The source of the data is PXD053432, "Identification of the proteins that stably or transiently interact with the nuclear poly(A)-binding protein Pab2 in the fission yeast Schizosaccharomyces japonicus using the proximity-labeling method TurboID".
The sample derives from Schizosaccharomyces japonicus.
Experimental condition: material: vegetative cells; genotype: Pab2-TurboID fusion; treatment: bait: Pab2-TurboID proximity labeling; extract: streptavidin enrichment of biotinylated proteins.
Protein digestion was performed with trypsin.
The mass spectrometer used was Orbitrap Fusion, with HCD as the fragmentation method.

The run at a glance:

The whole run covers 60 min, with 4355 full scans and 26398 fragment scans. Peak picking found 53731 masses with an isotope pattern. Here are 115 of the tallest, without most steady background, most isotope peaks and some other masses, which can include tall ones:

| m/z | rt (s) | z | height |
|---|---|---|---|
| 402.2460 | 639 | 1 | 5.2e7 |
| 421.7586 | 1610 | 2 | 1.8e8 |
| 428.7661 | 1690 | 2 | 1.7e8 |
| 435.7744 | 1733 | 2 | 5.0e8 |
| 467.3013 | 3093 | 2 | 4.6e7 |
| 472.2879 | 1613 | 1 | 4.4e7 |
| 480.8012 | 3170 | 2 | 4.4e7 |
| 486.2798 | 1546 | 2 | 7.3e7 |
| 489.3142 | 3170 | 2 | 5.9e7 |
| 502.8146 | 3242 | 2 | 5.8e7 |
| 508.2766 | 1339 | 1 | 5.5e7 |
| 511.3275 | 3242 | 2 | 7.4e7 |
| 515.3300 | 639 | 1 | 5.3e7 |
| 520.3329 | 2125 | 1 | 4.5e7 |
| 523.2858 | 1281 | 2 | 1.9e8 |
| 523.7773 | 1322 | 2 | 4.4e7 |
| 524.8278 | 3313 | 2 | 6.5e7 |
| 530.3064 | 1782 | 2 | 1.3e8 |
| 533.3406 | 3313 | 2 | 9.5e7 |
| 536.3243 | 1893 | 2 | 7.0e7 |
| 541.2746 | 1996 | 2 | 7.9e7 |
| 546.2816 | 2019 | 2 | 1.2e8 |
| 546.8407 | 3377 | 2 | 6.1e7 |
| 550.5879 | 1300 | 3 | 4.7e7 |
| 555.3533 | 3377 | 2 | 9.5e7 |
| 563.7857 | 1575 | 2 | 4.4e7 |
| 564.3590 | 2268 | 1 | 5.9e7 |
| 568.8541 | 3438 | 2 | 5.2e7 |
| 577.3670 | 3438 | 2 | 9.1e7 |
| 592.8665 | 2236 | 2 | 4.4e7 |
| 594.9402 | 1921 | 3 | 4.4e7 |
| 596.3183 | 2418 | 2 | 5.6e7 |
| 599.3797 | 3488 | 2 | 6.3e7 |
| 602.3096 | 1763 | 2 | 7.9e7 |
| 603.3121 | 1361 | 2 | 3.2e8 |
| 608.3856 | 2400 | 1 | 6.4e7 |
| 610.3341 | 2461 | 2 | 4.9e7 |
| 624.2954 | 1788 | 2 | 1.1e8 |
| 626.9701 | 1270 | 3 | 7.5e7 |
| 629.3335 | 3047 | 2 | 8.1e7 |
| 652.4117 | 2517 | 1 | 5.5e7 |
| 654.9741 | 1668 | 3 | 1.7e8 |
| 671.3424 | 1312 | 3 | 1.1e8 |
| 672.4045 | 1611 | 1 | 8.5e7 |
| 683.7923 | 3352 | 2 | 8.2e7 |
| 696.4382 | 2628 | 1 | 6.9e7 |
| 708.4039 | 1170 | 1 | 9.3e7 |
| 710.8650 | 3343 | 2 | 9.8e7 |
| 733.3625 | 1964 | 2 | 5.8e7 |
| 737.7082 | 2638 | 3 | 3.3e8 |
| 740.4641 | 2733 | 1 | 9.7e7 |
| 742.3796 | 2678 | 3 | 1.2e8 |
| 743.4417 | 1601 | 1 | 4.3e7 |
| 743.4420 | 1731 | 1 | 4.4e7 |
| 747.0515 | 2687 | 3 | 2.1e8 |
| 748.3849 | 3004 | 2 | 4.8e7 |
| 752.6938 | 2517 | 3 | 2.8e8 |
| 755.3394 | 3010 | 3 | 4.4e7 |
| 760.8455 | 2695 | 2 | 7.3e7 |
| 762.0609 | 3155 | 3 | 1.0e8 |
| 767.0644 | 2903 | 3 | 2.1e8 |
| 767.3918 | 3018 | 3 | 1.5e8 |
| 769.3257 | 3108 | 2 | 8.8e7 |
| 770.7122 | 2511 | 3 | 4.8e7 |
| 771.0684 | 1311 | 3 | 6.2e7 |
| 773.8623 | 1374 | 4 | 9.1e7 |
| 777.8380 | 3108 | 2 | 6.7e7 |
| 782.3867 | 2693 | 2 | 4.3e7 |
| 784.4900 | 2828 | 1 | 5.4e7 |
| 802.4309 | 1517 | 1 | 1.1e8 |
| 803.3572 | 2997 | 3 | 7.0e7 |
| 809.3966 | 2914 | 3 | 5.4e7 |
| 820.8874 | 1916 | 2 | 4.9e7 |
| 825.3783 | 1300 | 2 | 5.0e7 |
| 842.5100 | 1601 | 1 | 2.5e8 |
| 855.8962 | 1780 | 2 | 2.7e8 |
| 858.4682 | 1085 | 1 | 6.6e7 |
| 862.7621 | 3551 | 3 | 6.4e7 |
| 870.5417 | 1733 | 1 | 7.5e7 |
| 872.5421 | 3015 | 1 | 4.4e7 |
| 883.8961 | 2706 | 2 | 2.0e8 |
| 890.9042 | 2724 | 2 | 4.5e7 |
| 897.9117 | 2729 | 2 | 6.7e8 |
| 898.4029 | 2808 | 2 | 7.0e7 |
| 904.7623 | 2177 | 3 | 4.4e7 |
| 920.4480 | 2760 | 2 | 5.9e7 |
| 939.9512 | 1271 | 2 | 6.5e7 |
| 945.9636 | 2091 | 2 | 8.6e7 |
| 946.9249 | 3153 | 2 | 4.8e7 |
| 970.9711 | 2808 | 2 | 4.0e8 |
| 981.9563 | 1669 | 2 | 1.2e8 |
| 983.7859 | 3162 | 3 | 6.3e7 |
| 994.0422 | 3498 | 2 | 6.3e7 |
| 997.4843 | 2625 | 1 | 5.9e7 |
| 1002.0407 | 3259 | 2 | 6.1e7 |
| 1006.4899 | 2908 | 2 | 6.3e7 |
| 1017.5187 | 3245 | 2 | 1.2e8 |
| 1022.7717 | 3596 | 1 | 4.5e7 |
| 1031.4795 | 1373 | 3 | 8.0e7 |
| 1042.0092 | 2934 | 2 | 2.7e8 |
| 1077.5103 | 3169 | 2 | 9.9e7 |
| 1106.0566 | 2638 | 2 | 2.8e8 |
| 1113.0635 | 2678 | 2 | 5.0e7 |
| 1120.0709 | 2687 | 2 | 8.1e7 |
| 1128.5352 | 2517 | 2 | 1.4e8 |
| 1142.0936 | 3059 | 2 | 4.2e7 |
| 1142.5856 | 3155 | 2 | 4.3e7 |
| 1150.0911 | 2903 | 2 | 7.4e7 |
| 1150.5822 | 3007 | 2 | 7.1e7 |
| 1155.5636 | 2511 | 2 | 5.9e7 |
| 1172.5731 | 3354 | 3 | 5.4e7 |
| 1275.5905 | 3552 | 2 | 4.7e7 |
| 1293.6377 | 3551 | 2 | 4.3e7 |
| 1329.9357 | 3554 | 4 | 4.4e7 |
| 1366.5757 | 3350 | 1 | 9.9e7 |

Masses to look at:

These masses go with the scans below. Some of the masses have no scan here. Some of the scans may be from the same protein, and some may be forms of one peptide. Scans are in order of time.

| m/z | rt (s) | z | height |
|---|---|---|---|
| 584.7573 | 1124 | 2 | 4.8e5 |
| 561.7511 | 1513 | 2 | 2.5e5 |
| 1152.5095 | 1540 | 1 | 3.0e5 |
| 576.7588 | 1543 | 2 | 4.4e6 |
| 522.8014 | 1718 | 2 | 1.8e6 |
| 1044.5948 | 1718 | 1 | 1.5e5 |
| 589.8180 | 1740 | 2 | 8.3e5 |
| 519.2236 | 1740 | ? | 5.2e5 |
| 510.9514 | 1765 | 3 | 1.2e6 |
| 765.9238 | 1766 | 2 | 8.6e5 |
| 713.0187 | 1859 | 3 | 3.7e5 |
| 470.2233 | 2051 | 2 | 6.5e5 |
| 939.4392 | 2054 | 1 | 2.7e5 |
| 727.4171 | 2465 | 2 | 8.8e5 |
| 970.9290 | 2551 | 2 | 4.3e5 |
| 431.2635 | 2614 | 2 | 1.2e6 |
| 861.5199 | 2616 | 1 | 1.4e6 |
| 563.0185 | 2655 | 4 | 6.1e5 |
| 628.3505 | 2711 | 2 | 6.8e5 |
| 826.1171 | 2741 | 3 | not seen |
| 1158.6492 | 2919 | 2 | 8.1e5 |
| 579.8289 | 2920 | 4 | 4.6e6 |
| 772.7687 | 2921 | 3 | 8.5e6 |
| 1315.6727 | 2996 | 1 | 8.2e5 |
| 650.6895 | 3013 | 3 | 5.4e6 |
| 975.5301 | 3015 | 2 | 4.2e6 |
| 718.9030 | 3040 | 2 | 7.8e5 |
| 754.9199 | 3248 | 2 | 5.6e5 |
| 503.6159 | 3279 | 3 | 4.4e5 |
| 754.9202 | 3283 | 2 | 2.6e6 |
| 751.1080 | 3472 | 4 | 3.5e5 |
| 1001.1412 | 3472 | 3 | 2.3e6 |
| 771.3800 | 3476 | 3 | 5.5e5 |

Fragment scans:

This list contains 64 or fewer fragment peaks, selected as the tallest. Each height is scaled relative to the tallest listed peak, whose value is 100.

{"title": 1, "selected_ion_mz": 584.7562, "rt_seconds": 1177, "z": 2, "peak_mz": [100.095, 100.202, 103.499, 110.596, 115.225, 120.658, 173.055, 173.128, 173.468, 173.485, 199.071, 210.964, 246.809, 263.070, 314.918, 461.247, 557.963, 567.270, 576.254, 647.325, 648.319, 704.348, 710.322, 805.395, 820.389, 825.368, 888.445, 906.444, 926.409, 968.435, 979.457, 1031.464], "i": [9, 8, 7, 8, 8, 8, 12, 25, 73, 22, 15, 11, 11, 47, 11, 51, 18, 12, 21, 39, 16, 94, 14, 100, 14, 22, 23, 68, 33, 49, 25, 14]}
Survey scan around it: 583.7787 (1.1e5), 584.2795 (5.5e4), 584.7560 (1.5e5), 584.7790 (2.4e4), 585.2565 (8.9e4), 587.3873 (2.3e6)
Peptide call: M[Oxidation]DTTGWSQAR
Confidence: very strong, 99%
Peak identities: 805.395 = y7, 704.348 = y6, 906.444 = y8, 461.247 = y4, 263.070 = b2, 647.325 = y5, 199.071 = b2-CH4SO

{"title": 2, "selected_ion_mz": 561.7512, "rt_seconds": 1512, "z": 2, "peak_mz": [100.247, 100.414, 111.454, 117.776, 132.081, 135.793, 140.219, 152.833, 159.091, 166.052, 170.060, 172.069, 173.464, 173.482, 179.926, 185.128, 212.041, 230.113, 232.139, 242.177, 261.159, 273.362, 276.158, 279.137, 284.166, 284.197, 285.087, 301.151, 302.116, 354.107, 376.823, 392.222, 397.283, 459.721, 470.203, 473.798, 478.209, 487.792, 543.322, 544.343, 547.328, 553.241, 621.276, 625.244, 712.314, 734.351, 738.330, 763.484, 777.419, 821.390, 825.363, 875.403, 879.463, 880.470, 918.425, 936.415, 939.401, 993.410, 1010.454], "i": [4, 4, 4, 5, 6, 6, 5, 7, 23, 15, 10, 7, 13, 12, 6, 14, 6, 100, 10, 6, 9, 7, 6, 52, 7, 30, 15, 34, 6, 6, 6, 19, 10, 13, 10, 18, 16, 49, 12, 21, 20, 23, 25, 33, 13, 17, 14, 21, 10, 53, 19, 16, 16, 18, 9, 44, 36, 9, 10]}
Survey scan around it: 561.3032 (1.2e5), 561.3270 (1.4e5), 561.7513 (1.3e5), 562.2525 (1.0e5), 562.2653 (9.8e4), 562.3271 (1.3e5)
Peptide call: WDSLSEEEK
Confidence: very strong, 99%
Peak identities: 821.390 = y7, 936.415 = y8, 621.276 = y5, 553.241 = p-NH3++, 159.091 = imm(W), 734.351 = y6, 276.158 = y2, 302.116 = b2

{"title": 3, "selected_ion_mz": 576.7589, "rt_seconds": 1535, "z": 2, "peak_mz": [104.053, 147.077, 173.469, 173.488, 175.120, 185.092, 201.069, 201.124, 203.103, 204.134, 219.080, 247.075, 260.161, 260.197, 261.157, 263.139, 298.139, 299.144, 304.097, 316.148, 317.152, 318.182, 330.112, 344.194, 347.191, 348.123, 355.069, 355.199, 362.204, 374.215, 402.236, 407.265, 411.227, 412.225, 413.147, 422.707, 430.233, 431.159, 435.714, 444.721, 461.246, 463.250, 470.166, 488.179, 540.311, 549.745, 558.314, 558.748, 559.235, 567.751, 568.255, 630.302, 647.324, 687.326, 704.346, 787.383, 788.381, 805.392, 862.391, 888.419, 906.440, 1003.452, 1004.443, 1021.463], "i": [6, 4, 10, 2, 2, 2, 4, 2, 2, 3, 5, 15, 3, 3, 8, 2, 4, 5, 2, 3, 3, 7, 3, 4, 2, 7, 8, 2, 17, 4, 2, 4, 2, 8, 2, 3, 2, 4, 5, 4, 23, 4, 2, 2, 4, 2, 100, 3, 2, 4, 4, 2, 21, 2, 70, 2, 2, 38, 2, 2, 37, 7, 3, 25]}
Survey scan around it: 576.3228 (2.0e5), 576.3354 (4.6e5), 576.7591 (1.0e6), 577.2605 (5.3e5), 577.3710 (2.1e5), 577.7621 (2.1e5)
Against scan 1, this peptide measures about 15.99 Da lighter. Shared peaks include that scan's y4, y5, y6, y7 and y8. Moved by the same mass: that scan's b2 to 247.075.
Peptide call: MDTTGWSQAR
Confidence: very strong, 99%
Peak identities: 704.346 = y6, 805.392 = y7, 906.440 = y8, 1021.463 = y9, 461.246 = y4, 647.324 = y5, 247.075 = b2, 1003.452 = y9-H2O, 348.123 = b3, 104.053 = imm(M), 219.080 = a2, 374.215 = y3, 568.255 = p-NH3++, 567.751 = p-H2O++, 444.721 = y8-H2O++, 431.159 = b4-H2O, 1004.443 = y9-NH3, 330.112 = b3-H2O, 175.120 = y1, 185.092 = int TT-H2O, 687.326 = y6-NH3, 488.179 = b5-H2O, 203.103 = int TT, 788.381 = y7-NH3, 787.383 = y7-H2O, 888.419 = y8-H2O, 630.302 = y5-NH3

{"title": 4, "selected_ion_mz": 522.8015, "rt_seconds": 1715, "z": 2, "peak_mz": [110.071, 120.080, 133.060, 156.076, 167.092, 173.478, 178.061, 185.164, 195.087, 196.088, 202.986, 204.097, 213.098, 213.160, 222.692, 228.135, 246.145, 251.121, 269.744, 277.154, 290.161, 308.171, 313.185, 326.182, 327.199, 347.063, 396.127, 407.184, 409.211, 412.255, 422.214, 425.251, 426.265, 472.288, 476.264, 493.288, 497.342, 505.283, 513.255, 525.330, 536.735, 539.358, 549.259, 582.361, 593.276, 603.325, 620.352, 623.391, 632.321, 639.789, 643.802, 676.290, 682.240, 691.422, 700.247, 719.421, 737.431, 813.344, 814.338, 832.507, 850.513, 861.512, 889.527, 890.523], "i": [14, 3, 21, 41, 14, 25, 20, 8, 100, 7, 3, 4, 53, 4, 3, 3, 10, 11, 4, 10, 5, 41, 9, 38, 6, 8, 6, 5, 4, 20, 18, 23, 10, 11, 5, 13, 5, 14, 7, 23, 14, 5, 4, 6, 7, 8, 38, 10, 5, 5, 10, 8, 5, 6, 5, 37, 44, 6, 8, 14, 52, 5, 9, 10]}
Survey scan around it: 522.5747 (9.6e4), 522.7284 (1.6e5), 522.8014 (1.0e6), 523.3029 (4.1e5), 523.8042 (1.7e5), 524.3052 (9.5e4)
Peptide call: GHINVVVIGH
Confidence: very strong, 99%
Peak identities: 195.087 = b2, 213.098 = y2, 850.513 = y8, 737.431 = y7, 156.076 = y1, 308.171 = b3, 620.352 = b6, 326.182 = y3, 719.421 = b7, 425.251 = y4, 412.255 = int NVVV, 422.214 = b4, 832.507 = b8, 110.071 = imm(H), 167.092 = a2, 623.391 = y6, 890.523 = b9 iso1, 889.527 = b9, 313.185 = int NVV, 603.325 = b6-NH3, 185.164 = int VI-CO, 691.422 = a7, 290.161 = b3-H2O, 213.160 = int VI, 228.135 = int IN

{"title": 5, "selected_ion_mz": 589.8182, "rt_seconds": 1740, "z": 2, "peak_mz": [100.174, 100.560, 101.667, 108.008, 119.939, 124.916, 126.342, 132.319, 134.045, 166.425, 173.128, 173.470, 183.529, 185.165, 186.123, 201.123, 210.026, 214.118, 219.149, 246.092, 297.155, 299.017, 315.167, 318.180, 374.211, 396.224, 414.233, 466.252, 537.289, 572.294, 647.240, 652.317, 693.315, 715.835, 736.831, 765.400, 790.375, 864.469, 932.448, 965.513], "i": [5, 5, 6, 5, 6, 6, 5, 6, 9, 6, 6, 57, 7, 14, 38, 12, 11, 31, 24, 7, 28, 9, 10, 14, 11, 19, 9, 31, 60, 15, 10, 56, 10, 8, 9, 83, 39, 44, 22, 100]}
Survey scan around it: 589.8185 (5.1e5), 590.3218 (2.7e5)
Peptide call: NVTVIDAPGHR
Confidence: very strong, 99%
Peak identities: 965.513 = y9, 765.400 = y7, 537.289 = y5, 652.317 = y6, 864.469 = y8, 186.123 = a2, 466.252 = y4, 214.118 = b2, 297.155 = b3-H2O, 396.224 = b4-H2O, 201.123 = int VT, 315.167 = b3, 414.233 = b4, 173.128 = int VT-CO

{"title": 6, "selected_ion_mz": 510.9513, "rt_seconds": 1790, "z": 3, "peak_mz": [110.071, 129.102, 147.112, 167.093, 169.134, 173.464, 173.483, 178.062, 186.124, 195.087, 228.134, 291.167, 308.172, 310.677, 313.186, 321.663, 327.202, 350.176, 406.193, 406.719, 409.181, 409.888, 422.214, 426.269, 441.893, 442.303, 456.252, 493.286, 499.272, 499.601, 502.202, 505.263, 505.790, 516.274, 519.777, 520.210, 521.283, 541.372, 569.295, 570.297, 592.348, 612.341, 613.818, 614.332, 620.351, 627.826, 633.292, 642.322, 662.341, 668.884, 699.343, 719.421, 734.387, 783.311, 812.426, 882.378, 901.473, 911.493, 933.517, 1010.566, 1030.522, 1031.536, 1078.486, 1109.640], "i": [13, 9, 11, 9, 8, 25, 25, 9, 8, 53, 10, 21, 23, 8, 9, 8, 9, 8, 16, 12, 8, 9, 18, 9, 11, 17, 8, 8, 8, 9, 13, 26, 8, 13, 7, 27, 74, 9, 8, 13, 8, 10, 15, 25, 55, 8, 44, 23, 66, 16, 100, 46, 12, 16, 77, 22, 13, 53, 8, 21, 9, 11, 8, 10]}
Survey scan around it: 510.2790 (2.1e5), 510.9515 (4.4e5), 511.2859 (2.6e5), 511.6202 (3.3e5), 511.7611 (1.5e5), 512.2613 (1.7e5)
Compared with scan 4, this peptide measures about 486.24 Da heavier. Shared peaks include scan 4's b2, b3, b4, b6 and b7. Moved by the same mass: scan 4's y1 to 642.322 (y6 here), y2 to 699.343 (y7 here), y3 to 812.426 (y8 here), y4 to 911.493 (y9 here), y6 to 1109.640 (y11 here).
Peptide call: GHINVVVIGHVDSGK
Confidence: very strong, 99%
Peak identities: 699.343 = y7, 812.426 = y8, 521.283 = b5, 620.351 = b6, 911.493 = y9, 195.087 = b2, 719.421 = b7, 505.263 = y5, 308.172 = b3, 642.322 = y6, 291.167 = y3, 1010.566 = y10, 422.214 = b4, 406.193 = y4, 668.884 = y13++, 110.071 = imm(H), 406.719 = y8++, 147.112 = y1, 228.134 = int IN, 1109.640 = y11, 612.341 = y12++, 167.093 = a2, 129.102 = y1-H2O, 426.269 = int INVV, 313.186 = int NVV, 327.202 = int INV, 186.124 = y2-H2O, 409.181 = int GHVD, 350.176 = y7++, 505.790 = y10++, 456.252 = y9++, 310.677 = b6++, 493.286 = a5, 321.663 = y6++

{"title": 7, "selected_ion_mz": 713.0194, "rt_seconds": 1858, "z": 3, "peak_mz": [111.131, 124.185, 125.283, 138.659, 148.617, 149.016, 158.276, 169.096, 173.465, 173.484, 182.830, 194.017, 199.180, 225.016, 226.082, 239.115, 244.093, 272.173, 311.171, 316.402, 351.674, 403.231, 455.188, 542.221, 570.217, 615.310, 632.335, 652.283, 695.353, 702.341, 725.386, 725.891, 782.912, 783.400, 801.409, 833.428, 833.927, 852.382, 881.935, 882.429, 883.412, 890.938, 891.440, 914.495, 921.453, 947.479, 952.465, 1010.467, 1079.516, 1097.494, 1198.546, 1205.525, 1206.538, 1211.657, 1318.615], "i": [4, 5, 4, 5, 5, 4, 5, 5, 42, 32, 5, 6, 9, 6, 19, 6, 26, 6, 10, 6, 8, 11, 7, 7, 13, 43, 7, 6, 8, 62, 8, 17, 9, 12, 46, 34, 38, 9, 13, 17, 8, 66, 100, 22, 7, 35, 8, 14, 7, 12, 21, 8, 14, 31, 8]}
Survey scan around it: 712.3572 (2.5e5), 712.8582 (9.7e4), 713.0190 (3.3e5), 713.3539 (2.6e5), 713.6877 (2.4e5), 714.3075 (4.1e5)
Peptide call: ENIDTDTHPTVIVSPDAGGAK
Confidence: very strong, 99%
Peak identities: 891.440 = y18++ iso1, 890.938 = y18++, 702.341 = y8, 801.409 = y9, 615.310 = y7, 833.927 = y17++ iso1, 947.479 = y19++, 833.428 = y17++, 1211.657 = y13, 244.093 = b2, 914.495 = y10, 226.082 = b2-H2O, 882.429 = y18-NH3++, 1206.538 = b11-NH3, 881.935 = y18-H2O++, 783.400 = y9-H2O, 403.231 = y5, 725.386 = y15++, 1318.615 = b12-H2O, 351.674 = y8++, 455.188 = int TDTH, 239.115 = int TH

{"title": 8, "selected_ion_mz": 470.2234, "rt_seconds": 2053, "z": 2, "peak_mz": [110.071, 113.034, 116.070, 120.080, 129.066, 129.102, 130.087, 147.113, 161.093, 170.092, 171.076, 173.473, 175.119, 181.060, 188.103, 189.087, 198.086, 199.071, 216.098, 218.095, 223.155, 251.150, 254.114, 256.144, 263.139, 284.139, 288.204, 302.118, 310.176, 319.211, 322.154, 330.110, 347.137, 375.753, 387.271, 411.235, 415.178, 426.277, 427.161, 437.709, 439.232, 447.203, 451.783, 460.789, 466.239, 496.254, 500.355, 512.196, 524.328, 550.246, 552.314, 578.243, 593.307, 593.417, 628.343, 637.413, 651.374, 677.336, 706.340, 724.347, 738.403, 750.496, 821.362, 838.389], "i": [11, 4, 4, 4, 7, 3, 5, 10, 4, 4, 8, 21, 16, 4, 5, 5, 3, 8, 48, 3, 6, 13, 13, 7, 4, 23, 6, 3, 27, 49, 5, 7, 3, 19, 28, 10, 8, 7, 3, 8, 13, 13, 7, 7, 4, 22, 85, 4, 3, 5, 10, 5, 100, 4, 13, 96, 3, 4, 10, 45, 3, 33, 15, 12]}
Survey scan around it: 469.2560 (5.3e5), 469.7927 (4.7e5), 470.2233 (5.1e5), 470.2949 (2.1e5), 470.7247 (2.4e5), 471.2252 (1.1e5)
Peptide call: TNMPWYK
Confidence: very strong, 99%
Peak identities: 593.307 = y4, 216.098 = b2, 724.347 = y5, 310.176 = y2, 496.254 = y3, 821.362 = y6-NH3, 447.203 = int PWY, 838.389 = y6, 147.113 = y1, 415.178 = int MPW, 199.071 = b2-NH3, 330.110 = b3-NH3, 130.087 = y1-NH3, 188.103 = a2, 578.243 = int MPWY, 198.086 = b2-H2O, 347.137 = b3, 427.161 = b4-NH3, 129.102 = y1-H2O

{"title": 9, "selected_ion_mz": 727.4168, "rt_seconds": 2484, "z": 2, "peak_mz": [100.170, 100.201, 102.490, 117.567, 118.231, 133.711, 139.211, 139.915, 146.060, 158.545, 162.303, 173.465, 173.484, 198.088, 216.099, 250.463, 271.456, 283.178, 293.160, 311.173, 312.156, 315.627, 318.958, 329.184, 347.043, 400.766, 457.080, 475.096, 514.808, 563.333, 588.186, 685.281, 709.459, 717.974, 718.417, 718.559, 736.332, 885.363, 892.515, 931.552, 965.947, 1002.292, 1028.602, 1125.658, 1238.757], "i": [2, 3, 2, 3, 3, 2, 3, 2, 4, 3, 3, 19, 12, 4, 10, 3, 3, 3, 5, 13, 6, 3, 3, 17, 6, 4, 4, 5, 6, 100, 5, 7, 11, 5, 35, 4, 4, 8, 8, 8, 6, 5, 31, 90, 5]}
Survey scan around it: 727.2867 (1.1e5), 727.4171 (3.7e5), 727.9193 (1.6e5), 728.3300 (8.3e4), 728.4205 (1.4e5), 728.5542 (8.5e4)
Peptide call: QSLPPGLVVTEVSK
Confidence: strong, 90%
Peak identities: 563.333 = y11++, 1125.658 = y11, 718.417 = p-H2O++, 1028.602 = y10, 329.184 = b3, 311.173 = b3-H2O, 216.099 = b2, 931.552 = y9, 514.808 = y10++, 312.156 = b3-NH3, 198.088 = b2-H2O

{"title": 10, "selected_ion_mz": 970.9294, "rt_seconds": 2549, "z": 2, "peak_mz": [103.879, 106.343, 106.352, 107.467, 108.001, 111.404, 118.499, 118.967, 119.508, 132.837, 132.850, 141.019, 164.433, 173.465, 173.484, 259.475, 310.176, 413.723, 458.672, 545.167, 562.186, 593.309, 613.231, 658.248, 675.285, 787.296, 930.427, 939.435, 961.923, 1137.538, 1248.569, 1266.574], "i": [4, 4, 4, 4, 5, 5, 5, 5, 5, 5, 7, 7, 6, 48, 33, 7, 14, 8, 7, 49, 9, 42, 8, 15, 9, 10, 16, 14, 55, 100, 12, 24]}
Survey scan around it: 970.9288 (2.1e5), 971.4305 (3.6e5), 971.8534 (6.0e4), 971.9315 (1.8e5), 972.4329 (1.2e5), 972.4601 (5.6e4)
Peptide call: QGDNM[Oxidation]IEPTTNMPWYK
Confidence: strong, 90%
Peak identities: 1137.538 = y9, 961.923 = p-H2O++, 545.167 = b5-NH3, 593.309 = y4, 1266.574 = y10, 658.248 = b6-NH3, 310.176 = y2, 939.435 = y7, 1248.569 = y10-H2O, 787.296 = b7-NH3, 675.285 = b6, 562.186 = b5

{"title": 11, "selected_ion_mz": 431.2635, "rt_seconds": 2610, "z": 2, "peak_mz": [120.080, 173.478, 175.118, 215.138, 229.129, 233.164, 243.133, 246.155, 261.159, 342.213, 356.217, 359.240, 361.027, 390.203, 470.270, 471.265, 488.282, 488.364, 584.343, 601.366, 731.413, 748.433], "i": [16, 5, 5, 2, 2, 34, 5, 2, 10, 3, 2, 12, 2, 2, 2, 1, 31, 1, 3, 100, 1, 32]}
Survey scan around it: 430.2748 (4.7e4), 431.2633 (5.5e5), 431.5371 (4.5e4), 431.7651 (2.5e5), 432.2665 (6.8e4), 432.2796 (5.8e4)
Peptide call: LFLEIAR
Confidence: very strong, 99%
Peak identities: 601.366 = y5, 233.164 = a2, 748.433 = y6, 488.282 = y4, 120.080 = imm(F), 359.240 = y3, 261.159 = b2, 243.133 = int LE, 175.118 = y1, 584.343 = y5-NH3, 342.213 = y3-NH3, 246.155 = y2, 229.129 = y2-NH3, 390.203 = int FLE, 470.270 = y4-H2O, 356.217 = int LEI, 215.138 = int LE-CO, 731.413 = y6-NH3

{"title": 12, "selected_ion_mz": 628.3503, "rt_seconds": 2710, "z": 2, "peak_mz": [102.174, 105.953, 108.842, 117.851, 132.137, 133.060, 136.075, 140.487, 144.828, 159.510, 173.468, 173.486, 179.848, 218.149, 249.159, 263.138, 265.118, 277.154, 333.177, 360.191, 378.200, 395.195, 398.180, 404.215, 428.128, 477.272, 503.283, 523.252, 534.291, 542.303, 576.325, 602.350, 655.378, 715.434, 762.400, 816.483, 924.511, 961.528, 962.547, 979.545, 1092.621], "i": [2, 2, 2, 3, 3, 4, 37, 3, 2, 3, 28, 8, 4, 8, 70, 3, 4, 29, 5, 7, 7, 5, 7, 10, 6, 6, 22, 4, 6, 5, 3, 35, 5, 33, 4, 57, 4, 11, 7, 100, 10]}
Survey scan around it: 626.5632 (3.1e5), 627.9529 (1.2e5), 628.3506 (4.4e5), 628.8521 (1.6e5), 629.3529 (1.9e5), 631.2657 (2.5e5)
Peptide call: YLYTLVVADAK
Confidence: very strong, 99%
Peak identities: 979.545 = y9, 249.159 = a2, 816.483 = y8, 136.075 = imm(Y), 602.350 = y6, 715.434 = y7, 277.154 = b2, 503.283 = y5, 961.528 = y9-H2O, 404.215 = y4, 1092.621 = y10, 218.149 = y2, 378.200 = int LYT, 360.191 = int LYT-H2O, 477.272 = int YTLV, 333.177 = y3, 523.252 = b4-H2O, 265.118 = int YT

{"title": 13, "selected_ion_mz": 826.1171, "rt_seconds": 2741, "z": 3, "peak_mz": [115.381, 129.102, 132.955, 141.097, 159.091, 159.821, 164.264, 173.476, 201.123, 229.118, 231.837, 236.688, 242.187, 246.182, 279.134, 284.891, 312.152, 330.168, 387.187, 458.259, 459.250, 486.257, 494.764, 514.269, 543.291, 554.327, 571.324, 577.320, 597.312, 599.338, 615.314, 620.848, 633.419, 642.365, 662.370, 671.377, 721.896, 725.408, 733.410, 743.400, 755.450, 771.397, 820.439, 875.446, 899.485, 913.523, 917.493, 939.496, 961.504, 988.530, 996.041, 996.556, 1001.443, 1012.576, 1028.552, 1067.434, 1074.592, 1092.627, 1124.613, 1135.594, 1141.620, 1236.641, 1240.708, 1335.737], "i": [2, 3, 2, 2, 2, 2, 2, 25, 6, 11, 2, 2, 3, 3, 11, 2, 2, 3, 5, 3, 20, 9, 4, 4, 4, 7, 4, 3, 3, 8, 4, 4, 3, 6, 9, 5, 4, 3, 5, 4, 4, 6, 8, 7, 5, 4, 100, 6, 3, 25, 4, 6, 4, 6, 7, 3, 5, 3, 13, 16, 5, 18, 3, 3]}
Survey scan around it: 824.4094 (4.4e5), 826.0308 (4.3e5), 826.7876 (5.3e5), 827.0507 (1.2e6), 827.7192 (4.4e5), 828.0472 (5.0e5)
Peptide call: VETGVIKPGM[Oxidation]IVTFAPSGVTTEVK
Confidence: very strong, 98%
Peak identities: 917.493 = y9, 988.530 = y10, 459.250 = y9++, 1236.641 = y12, 1135.594 = y11, 1124.613 = y22++, 229.118 = b2, 486.257 = b5, 662.370 = b13-H2O++, 820.439 = y8, 599.338 = b6, 1028.552 = b10, 875.446 = y17++, 201.123 = a2, 939.496 = y18++, 387.187 = b4, 899.485 = y9-H2O, 1141.620 = b11, 671.377 = b13++, 733.410 = y7, 571.324 = b11++, 514.269 = int PGM[Oxidation]IV, 620.848 = b12++, 494.764 = y10++, 615.314 = int PGM[Oxidation]IVT, 996.041 = y19++, 577.320 = y5, 1335.737 = y13, 129.102 = y1-H2O, 330.168 = b3, 242.187 = int IK, 1240.708 = b12, 458.259 = y4-H2O, 246.182 = y2, 312.152 = b3-H2O

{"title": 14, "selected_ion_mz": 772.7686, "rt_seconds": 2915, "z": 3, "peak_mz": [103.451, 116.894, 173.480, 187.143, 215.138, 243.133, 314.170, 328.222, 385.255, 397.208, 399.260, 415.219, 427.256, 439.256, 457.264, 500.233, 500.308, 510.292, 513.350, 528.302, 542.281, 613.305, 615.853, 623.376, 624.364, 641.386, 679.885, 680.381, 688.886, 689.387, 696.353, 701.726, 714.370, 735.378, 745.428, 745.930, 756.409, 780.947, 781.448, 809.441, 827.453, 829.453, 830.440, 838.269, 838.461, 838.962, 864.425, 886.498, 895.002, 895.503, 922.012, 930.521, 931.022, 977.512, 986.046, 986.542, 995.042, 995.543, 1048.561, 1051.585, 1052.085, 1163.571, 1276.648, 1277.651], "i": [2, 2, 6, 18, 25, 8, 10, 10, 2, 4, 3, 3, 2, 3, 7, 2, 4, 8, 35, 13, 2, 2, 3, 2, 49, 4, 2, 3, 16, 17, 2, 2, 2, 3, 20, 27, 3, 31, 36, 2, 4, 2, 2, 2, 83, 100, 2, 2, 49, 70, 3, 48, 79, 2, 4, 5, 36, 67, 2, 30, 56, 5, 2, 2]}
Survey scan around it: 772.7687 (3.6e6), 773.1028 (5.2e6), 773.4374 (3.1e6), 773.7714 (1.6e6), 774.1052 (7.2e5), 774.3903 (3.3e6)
Peptide call: TLLEAIDAIEPPARPTDKPLR
Confidence: very strong, 99%
Peak identities: 838.962 = y15++ iso1, 838.461 = y15++, 931.022 = y17++ iso1, 895.503 = y16++ iso1, 995.543 = y18++ iso1, 1052.085 = y19++ iso1, 895.002 = y16++, 624.364 = y11++, 930.521 = y17++, 781.448 = y14++ iso1, 995.042 = y18++, 513.350 = y4, 780.947 = y14++, 1051.585 = y19++, 745.930 = y13++ iso1, 215.138 = b2, 745.428 = y13++, 187.143 = a2, 689.387 = y12++ iso1, 688.886 = y12++, 528.302 = b5, 328.222 = b3, 314.170 = int LEA, 510.292 = b5-H2O, 243.133 = int LE, 457.264 = b4, 827.453 = b8, 641.386 = b6, 500.308 = a5, 439.256 = b4-H2O, 615.853 = y11-NH3++, 922.012 = y17-NH3++, 756.409 = b7, 680.381 = y12-H2O++ iso1, 829.453 = y15-H2O++, 427.256 = int LLEA, 679.885 = y12-H2O++, 623.376 = b6-H2O, 809.441 = b8-H2O, 385.255 = y3

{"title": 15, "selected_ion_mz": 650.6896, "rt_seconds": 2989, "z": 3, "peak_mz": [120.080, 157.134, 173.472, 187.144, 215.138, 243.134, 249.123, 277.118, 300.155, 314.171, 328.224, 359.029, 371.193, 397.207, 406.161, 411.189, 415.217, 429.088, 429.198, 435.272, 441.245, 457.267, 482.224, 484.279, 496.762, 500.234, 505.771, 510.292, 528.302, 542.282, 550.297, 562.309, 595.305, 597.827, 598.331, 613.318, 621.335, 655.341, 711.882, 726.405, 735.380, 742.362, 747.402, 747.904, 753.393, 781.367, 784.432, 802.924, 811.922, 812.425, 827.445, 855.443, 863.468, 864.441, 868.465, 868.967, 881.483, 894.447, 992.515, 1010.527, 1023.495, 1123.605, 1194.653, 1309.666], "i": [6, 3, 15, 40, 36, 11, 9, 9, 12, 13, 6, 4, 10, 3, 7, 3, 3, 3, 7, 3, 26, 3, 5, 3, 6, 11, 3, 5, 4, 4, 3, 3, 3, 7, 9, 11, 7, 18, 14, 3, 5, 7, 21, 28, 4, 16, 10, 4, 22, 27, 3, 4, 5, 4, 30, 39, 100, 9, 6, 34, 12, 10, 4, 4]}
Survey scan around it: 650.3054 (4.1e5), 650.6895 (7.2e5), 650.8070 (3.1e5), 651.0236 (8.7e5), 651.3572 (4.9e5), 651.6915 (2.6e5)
Compared with scan 14, the neutral mass is about 366.24 Da lighter. The peaks in common include scan 14's b2, b3, b4, b5 and b8. Moved by the same mass, divided by the ion's charge: scan 14's y11++ to 441.245 (y8++ here), y12++ to 505.771 (y9++ here), y13++ to 562.309 (y10++ here), y14++ to 597.827 (y11++ here), y15++ to 655.341 (y12++ here).
Peptide call: TLLEAIDAIEPPARPTDK
Confidence: very strong, 99%
Peak identities: 881.483 = y8, 187.144 = a2, 868.967 = y16++ iso1, 215.138 = b2, 1010.527 = y9, 868.465 = y16++, 747.904 = y14++ iso1, 812.425 = y15++ iso1, 441.245 = y8++, 811.922 = y15++, 747.402 = y14++, 655.341 = y12++, 711.882 = y13++, 314.171 = int LEA, 300.155 = int AID, 243.134 = int LE, 784.432 = y7, 371.193 = int AIDA, 1123.605 = y10, 598.331 = y5-H2O, 597.827 = y11++, 429.198 = int EAID, 496.762 = y9-H2O++, 328.224 = b3, 992.515 = y9-H2O, 510.292 = b5-H2O, 863.468 = y8-H2O, 528.302 = b5, 802.924 = y15-H2O++, 1309.666 = y12, 1194.653 = y11, 827.445 = b8, 562.309 = y10++, 457.267 = b4, 505.771 = y9++

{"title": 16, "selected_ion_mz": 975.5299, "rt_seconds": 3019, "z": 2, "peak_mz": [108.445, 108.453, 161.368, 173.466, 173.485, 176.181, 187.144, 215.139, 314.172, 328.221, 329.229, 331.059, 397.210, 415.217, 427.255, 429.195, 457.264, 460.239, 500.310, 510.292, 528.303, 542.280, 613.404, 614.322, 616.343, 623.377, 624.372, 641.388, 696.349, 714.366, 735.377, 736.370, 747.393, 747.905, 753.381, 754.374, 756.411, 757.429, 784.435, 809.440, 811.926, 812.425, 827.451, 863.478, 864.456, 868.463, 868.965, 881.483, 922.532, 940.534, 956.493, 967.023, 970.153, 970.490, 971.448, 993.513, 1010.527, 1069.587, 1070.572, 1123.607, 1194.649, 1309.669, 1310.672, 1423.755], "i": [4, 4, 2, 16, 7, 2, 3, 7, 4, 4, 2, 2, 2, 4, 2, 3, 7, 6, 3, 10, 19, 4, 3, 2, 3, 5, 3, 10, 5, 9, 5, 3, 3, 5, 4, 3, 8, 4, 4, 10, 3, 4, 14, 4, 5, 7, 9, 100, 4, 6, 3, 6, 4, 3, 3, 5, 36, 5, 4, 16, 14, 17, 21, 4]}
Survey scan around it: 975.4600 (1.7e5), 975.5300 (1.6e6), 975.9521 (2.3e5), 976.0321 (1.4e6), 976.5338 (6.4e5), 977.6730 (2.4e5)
The same neutral mass as scan 15, in a different charge state and at about the same time. Recurring here: scan 15's y8, y9, y10, y11, y12, y14++, y15++ and y16++.
Peptide call: TLLEAIDAIEPPARPTDK
Confidence: very strong, 99%
Peak identities: 881.483 = y8, 1010.527 = y9, 1310.672 = y12 iso1, 528.303 = b5, 1309.669 = y12, 1123.607 = y10, 1194.649 = y11, 827.451 = b8, 510.292 = b5-H2O, 641.388 = b6, 809.440 = b8-H2O, 868.965 = y16++ iso1, 756.411 = b7, 868.463 = y16++, 457.264 = b4, 215.139 = b2, 460.239 = y4, 967.023 = p-NH3++, 940.534 = b9, 623.377 = b6-H2O, 1069.587 = b10, 864.456 = y8-NH3, 993.513 = y9-NH3, 863.478 = y8-H2O, 314.172 = int LEA, 812.425 = y15++ iso1, 784.435 = y7, 922.532 = b9-H2O, 328.221 = b3, 747.393 = y14++, 616.343 = y5, 811.926 = y15++, 429.195 = int EAID, 500.310 = a5, 187.144 = a2, 427.255 = int LLEA

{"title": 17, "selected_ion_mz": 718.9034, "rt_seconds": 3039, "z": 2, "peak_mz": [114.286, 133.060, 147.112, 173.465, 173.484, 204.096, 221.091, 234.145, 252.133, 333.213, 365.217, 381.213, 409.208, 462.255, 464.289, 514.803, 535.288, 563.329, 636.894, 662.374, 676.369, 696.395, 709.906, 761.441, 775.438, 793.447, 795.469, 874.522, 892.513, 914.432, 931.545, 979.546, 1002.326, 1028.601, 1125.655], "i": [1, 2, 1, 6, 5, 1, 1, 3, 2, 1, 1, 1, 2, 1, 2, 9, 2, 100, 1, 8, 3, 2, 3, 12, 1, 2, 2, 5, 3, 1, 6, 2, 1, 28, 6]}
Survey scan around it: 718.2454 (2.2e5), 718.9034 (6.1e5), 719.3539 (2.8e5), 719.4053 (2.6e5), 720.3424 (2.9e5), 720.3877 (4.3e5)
Against scan 9, the neutral mass is about 17.03 Da lighter. Shared peaks include that scan's y9, y10, y10++, y11 and y11++.
Peptide call: [Gln->pyro-Glu]-QSLPPGLVVTEVSK
Confidence: very strong, 99%
Peak identities: 563.329 = y11++, 1028.601 = y10, 761.441 = y7, 514.803 = y10++, 662.374 = y6, 931.545 = y9, 1125.655 = y11, 874.522 = y8, 676.369 = b7, 234.145 = y2, 709.906 = p-H2O++, 409.208 = b4, 252.133 = int PPG, 464.289 = int PPGLV, 775.438 = b8, 462.255 = y4, 365.217 = int LPPG, 381.213 = a4, 147.112 = y1, 333.213 = y3

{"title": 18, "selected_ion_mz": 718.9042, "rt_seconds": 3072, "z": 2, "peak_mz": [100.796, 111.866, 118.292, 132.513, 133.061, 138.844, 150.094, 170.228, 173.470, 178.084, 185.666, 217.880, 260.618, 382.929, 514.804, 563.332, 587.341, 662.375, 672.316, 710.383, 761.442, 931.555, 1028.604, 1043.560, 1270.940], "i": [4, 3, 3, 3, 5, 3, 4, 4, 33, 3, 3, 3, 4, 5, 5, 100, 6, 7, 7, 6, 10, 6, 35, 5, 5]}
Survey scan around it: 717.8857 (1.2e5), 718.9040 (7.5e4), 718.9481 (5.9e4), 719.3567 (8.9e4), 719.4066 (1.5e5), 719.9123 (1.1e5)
The same precursor as scan 17. Recurring here: scan 17's y6, y7, y9, y10, y10++ and y11++.
Peptide call: [Gln->pyro-Glu]-QSLPPGLVVTEVSK
Confidence: strong, 90%
Peak identities: 563.332 = y11++, 1028.604 = y10, 761.442 = y7, 662.375 = y6, 931.555 = y9, 514.804 = y10++

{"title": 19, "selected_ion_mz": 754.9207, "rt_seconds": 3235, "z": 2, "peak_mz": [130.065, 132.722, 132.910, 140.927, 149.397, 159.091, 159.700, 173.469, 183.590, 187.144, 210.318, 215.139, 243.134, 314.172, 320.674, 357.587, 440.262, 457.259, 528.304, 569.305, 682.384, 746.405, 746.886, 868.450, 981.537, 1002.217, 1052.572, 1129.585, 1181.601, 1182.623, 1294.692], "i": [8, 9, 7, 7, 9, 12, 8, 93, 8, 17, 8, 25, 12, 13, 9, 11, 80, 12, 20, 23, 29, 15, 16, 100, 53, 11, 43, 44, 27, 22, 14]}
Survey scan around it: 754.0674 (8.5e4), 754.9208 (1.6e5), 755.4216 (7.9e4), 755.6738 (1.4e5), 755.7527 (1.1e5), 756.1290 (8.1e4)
Against scan 16, this peptide measures about 441.22 Da lighter. The peaks in common include scan 16's b2, b4 and b5. Moved by the same mass: that scan's y8 to 440.262 (y4 here), y9 to 569.305 (y5 here), y10 to 682.384 (y6 here), y12 to 868.450 (y8 here).
Peptide call: TLLEAIDAIEPPAR
Confidence: very strong, 99%
Peak identities: 868.450 = y8, 440.262 = y4, 981.537 = y9, 1052.572 = y10, 682.384 = y6, 1181.601 = y11, 215.139 = b2, 569.305 = y5, 528.304 = b5, 187.144 = a2, 746.405 = p-NH3++, 1294.692 = y12, 314.172 = int LEA, 457.259 = b4, 243.134 = int LE

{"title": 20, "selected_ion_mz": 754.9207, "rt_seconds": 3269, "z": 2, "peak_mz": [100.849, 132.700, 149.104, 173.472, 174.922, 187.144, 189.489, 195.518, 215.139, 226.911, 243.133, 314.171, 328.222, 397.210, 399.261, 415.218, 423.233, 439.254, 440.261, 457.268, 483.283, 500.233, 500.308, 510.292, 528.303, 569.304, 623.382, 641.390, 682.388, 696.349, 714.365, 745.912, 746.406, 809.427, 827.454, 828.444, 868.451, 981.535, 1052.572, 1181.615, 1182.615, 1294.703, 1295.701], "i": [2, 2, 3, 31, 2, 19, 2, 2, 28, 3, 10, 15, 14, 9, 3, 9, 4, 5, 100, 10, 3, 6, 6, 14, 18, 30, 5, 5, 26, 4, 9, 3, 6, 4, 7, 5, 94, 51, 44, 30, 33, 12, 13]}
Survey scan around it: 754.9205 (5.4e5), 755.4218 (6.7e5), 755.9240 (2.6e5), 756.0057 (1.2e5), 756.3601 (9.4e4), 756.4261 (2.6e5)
The same precursor as scan 19. Recurring here: that scan's y4, y5, y6, y8, y9, y10, y11 and y12.
Peptide call: TLLEAIDAIEPPAR
Confidence: very strong, 99%
Peak identities: 440.261 = y4, 868.451 = y8, 981.535 = y9, 1052.572 = y10, 1182.615 = y11 iso1, 1181.615 = y11, 569.304 = y5, 215.139 = b2, 682.388 = y6, 187.144 = a2, 528.303 = b5, 314.171 = int LEA, 328.222 = b3, 510.292 = b5-H2O, 1295.701 = y12 iso1, 1294.703 = y12, 243.133 = int LE, 457.268 = b4, 827.454 = b8, 746.406 = p-NH3++, 500.308 = a5, 439.254 = b4-H2O, 641.390 = b6, 623.382 = b6-H2O, 423.233 = y4-NH3, 745.912 = p-H2O++

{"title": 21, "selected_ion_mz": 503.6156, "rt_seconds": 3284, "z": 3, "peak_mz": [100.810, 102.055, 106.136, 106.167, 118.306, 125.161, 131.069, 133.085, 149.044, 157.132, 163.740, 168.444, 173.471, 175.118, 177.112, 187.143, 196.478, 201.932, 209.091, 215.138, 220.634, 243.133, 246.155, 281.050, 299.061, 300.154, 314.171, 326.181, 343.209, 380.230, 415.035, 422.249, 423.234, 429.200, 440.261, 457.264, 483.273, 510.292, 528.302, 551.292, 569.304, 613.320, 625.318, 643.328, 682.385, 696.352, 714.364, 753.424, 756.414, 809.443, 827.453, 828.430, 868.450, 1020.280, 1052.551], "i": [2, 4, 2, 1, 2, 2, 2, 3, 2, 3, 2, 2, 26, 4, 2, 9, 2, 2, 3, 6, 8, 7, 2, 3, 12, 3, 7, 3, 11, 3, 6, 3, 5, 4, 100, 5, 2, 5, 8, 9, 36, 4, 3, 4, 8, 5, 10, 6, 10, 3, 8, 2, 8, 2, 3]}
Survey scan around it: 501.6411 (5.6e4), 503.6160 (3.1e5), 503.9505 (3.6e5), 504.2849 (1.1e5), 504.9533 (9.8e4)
The same neutral mass as scan 19, in a different charge state. The peaks in common include that scan's b2, b4, b5, y4, y5, y6 and y8.
Peptide call: TLLEAIDAIEPPAR
Confidence: very strong, 99%
Peak identities: 440.261 = y4, 569.304 = y5, 343.209 = y3, 756.414 = b7, 551.292 = y5-H2O, 187.143 = a2, 220.634 = y4++, 528.302 = b5, 827.453 = b8, 682.385 = y6, 868.450 = y8, 243.133 = int LE, 314.171 = int LEA, 215.138 = b2, 753.424 = y7, 423.234 = y4-NH3, 510.292 = b5-H2O, 457.264 = b4, 429.200 = int EAID, 175.118 = y1, 102.055 = imm(E), 422.249 = y4-H2O, 809.443 = b8-H2O, 300.154 = int AID, 326.181 = y3-NH3, 246.155 = y2

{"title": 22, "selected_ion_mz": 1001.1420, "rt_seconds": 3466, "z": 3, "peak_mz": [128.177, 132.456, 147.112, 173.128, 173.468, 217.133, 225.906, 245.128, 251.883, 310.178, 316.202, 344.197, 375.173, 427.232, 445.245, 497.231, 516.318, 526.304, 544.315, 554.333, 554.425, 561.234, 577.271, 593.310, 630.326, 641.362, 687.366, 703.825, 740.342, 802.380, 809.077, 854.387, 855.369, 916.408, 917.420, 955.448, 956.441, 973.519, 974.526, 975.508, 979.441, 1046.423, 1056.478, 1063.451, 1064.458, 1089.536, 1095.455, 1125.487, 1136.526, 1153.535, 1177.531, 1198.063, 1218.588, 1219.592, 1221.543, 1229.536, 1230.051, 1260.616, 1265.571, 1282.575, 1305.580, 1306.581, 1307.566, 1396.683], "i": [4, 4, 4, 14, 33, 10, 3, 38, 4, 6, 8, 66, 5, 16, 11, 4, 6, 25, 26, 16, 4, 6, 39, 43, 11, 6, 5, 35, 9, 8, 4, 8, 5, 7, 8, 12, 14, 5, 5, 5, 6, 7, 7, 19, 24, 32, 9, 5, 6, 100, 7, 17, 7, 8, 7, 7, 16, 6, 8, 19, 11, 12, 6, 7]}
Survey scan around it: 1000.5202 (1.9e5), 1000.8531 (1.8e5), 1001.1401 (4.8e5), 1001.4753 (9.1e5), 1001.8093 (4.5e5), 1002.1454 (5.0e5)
Against scan 8, this peptide measures about 2061.97 Da heavier. Shared peaks include scan 8's y1, y2 and y4.
Peptide call: TVPFVPISGFQGDNM[Oxidation]IEPTTNM[Oxidation]PWYK
Confidence: strong, 90%
Peak identities: 1153.535 = y9, 344.197 = int VPF, 593.310 = y4, 577.271 = y9++, 245.128 = int PF, 1089.536 = y9-CH4SO, 544.315 = b5, 526.304 = b5-H2O, 1282.575 = y10, 554.333 = int PFVPI, 427.232 = b4-H2O, 173.128 = a2, 955.448 = y7, 445.245 = b4, 630.326 = int PISGFQ, 217.133 = int PF-CO, 740.342 = y5, 1265.571 = y10-NH3, 854.387 = y6, 1229.536 = y21++, 1056.478 = y8, 561.234 = int PTTNM[Oxidation], 641.362 = b6, 310.178 = y2, 516.318 = a5, 1136.526 = y9-NH3, 375.173 = int NM[Oxidation]I, 147.112 = y1

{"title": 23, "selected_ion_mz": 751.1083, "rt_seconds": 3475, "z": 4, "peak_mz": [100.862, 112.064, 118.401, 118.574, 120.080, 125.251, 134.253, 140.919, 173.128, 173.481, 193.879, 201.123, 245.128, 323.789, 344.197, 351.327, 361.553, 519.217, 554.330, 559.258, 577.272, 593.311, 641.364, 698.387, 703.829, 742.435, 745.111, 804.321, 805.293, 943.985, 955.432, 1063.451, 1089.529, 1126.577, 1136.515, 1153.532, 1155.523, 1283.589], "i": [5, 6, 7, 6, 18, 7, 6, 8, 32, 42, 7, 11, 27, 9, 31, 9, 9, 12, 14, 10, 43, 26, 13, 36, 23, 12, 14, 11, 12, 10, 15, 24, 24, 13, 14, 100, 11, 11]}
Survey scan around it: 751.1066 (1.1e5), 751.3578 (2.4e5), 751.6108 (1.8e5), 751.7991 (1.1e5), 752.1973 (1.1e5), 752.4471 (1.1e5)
Same neutral mass as scan 22, in a different charge state and at about the same time. Recurring here: scan 22's b6, y4, y7, y9 and y9++.
Peptide call: TVPFVPISGFQGDNM[Oxidation]IEPTTNM[Oxidation]PWYK
Confidence: weak, 60%
Peak identities: 1153.532 = y9, 577.272 = y9++, 173.128 = a2, 344.197 = int VPF, 593.311 = y4, 1089.529 = y9-CH4SO, 120.080 = imm(F), 955.432 = y7, 1136.515 = y9-NH3, 554.330 = int PFVPI, 641.364 = b6, 201.123 = b2

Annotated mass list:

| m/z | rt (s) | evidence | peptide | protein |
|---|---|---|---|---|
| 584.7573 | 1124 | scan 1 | M[Oxidation]DTTGWSQAR | tef101 |
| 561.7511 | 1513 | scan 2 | WDSLSEEEK | hmo1 |
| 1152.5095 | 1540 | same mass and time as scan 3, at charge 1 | MDTTGWSQAR | tef101 |
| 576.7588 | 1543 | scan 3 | MDTTGWSQAR | tef101 |
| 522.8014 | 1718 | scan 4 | GHINVVVIGH | tef101 |
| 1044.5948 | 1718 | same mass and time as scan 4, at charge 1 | GHINVVVIGH | tef101 |
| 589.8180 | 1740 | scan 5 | NVTVIDAPGHR | tef101 |
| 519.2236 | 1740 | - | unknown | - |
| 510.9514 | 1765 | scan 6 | GHINVVVIGHVDSGK | tef101 |
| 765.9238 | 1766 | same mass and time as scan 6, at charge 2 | GHINVVVIGHVDSGK | tef101 |
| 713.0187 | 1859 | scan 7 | ENIDTDTHPTVIVSPDAGGAK | Ribose-phosphate pyrophosphokinase 2 (B6K545) |
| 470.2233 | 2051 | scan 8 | TNMPWYK | tef101 |
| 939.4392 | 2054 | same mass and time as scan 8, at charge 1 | TNMPWYK | tef101 |
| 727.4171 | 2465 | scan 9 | QSLPPGLVVTEVSK | rpl38b |
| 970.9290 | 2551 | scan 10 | QGDNM[Oxidation]IEPTTNMPWYK | tef101 |
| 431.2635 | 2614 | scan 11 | LFLEIAR | rpl38b |
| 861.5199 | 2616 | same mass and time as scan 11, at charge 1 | LFLEIAR | rpl38b |
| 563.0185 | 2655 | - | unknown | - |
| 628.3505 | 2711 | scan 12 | YLYTLVVADAK | rpl38b |
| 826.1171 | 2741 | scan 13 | VETGVIKPGM[Oxidation]IVTFAPSGVTTEVK | tef101 |
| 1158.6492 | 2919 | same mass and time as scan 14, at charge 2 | TLLEAIDAIEPPARPTDKPLR | tef101 |
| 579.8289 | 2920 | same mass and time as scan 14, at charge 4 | TLLEAIDAIEPPARPTDKPLR | tef101 |
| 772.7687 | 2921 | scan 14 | TLLEAIDAIEPPARPTDKPLR | tef101 |
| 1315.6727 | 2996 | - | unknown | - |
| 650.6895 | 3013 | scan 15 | TLLEAIDAIEPPARPTDK | tef101 |
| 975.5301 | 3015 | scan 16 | TLLEAIDAIEPPARPTDK | tef101 |
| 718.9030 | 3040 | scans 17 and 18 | [Gln->pyro-Glu]-QSLPPGLVVTEVSK | rpl38b |
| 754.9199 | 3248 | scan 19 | TLLEAIDAIEPPAR | tef101 |
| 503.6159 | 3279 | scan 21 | TLLEAIDAIEPPAR | tef101 |
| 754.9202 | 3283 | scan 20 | TLLEAIDAIEPPAR | tef101 |
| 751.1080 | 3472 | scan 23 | TVPFVPISGFQGDNM[Oxidation]IEPTTNM[Oxidation]PWYK (uncertain) | tef101, if the peptide is right |
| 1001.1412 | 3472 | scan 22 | TVPFVPISGFQGDNM[Oxidation]IEPTTNM[Oxidation]PWYK | tef101 |
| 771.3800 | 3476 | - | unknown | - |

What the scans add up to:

- Scans 1, 3, 4, 5, 6, 8, 10, 13, 14, 15, 16, 19, 20, 21 and 22: 11 peptides of Elongation factor 1-alpha (tef101, B6K628). These scans cover residues 6-20, 86-96, 155-164, 185-210, 225-245 and 265-288 of its 459 residues. Scan 23 may belong here too.
- Scans 9, 11, 12, 17 and 18: 3 peptides of 60S ribosomal protein L38 (rpl38b, B6JZN9). These scans cover residues 10-16, 42-52 and 59-72 of its 75 residues.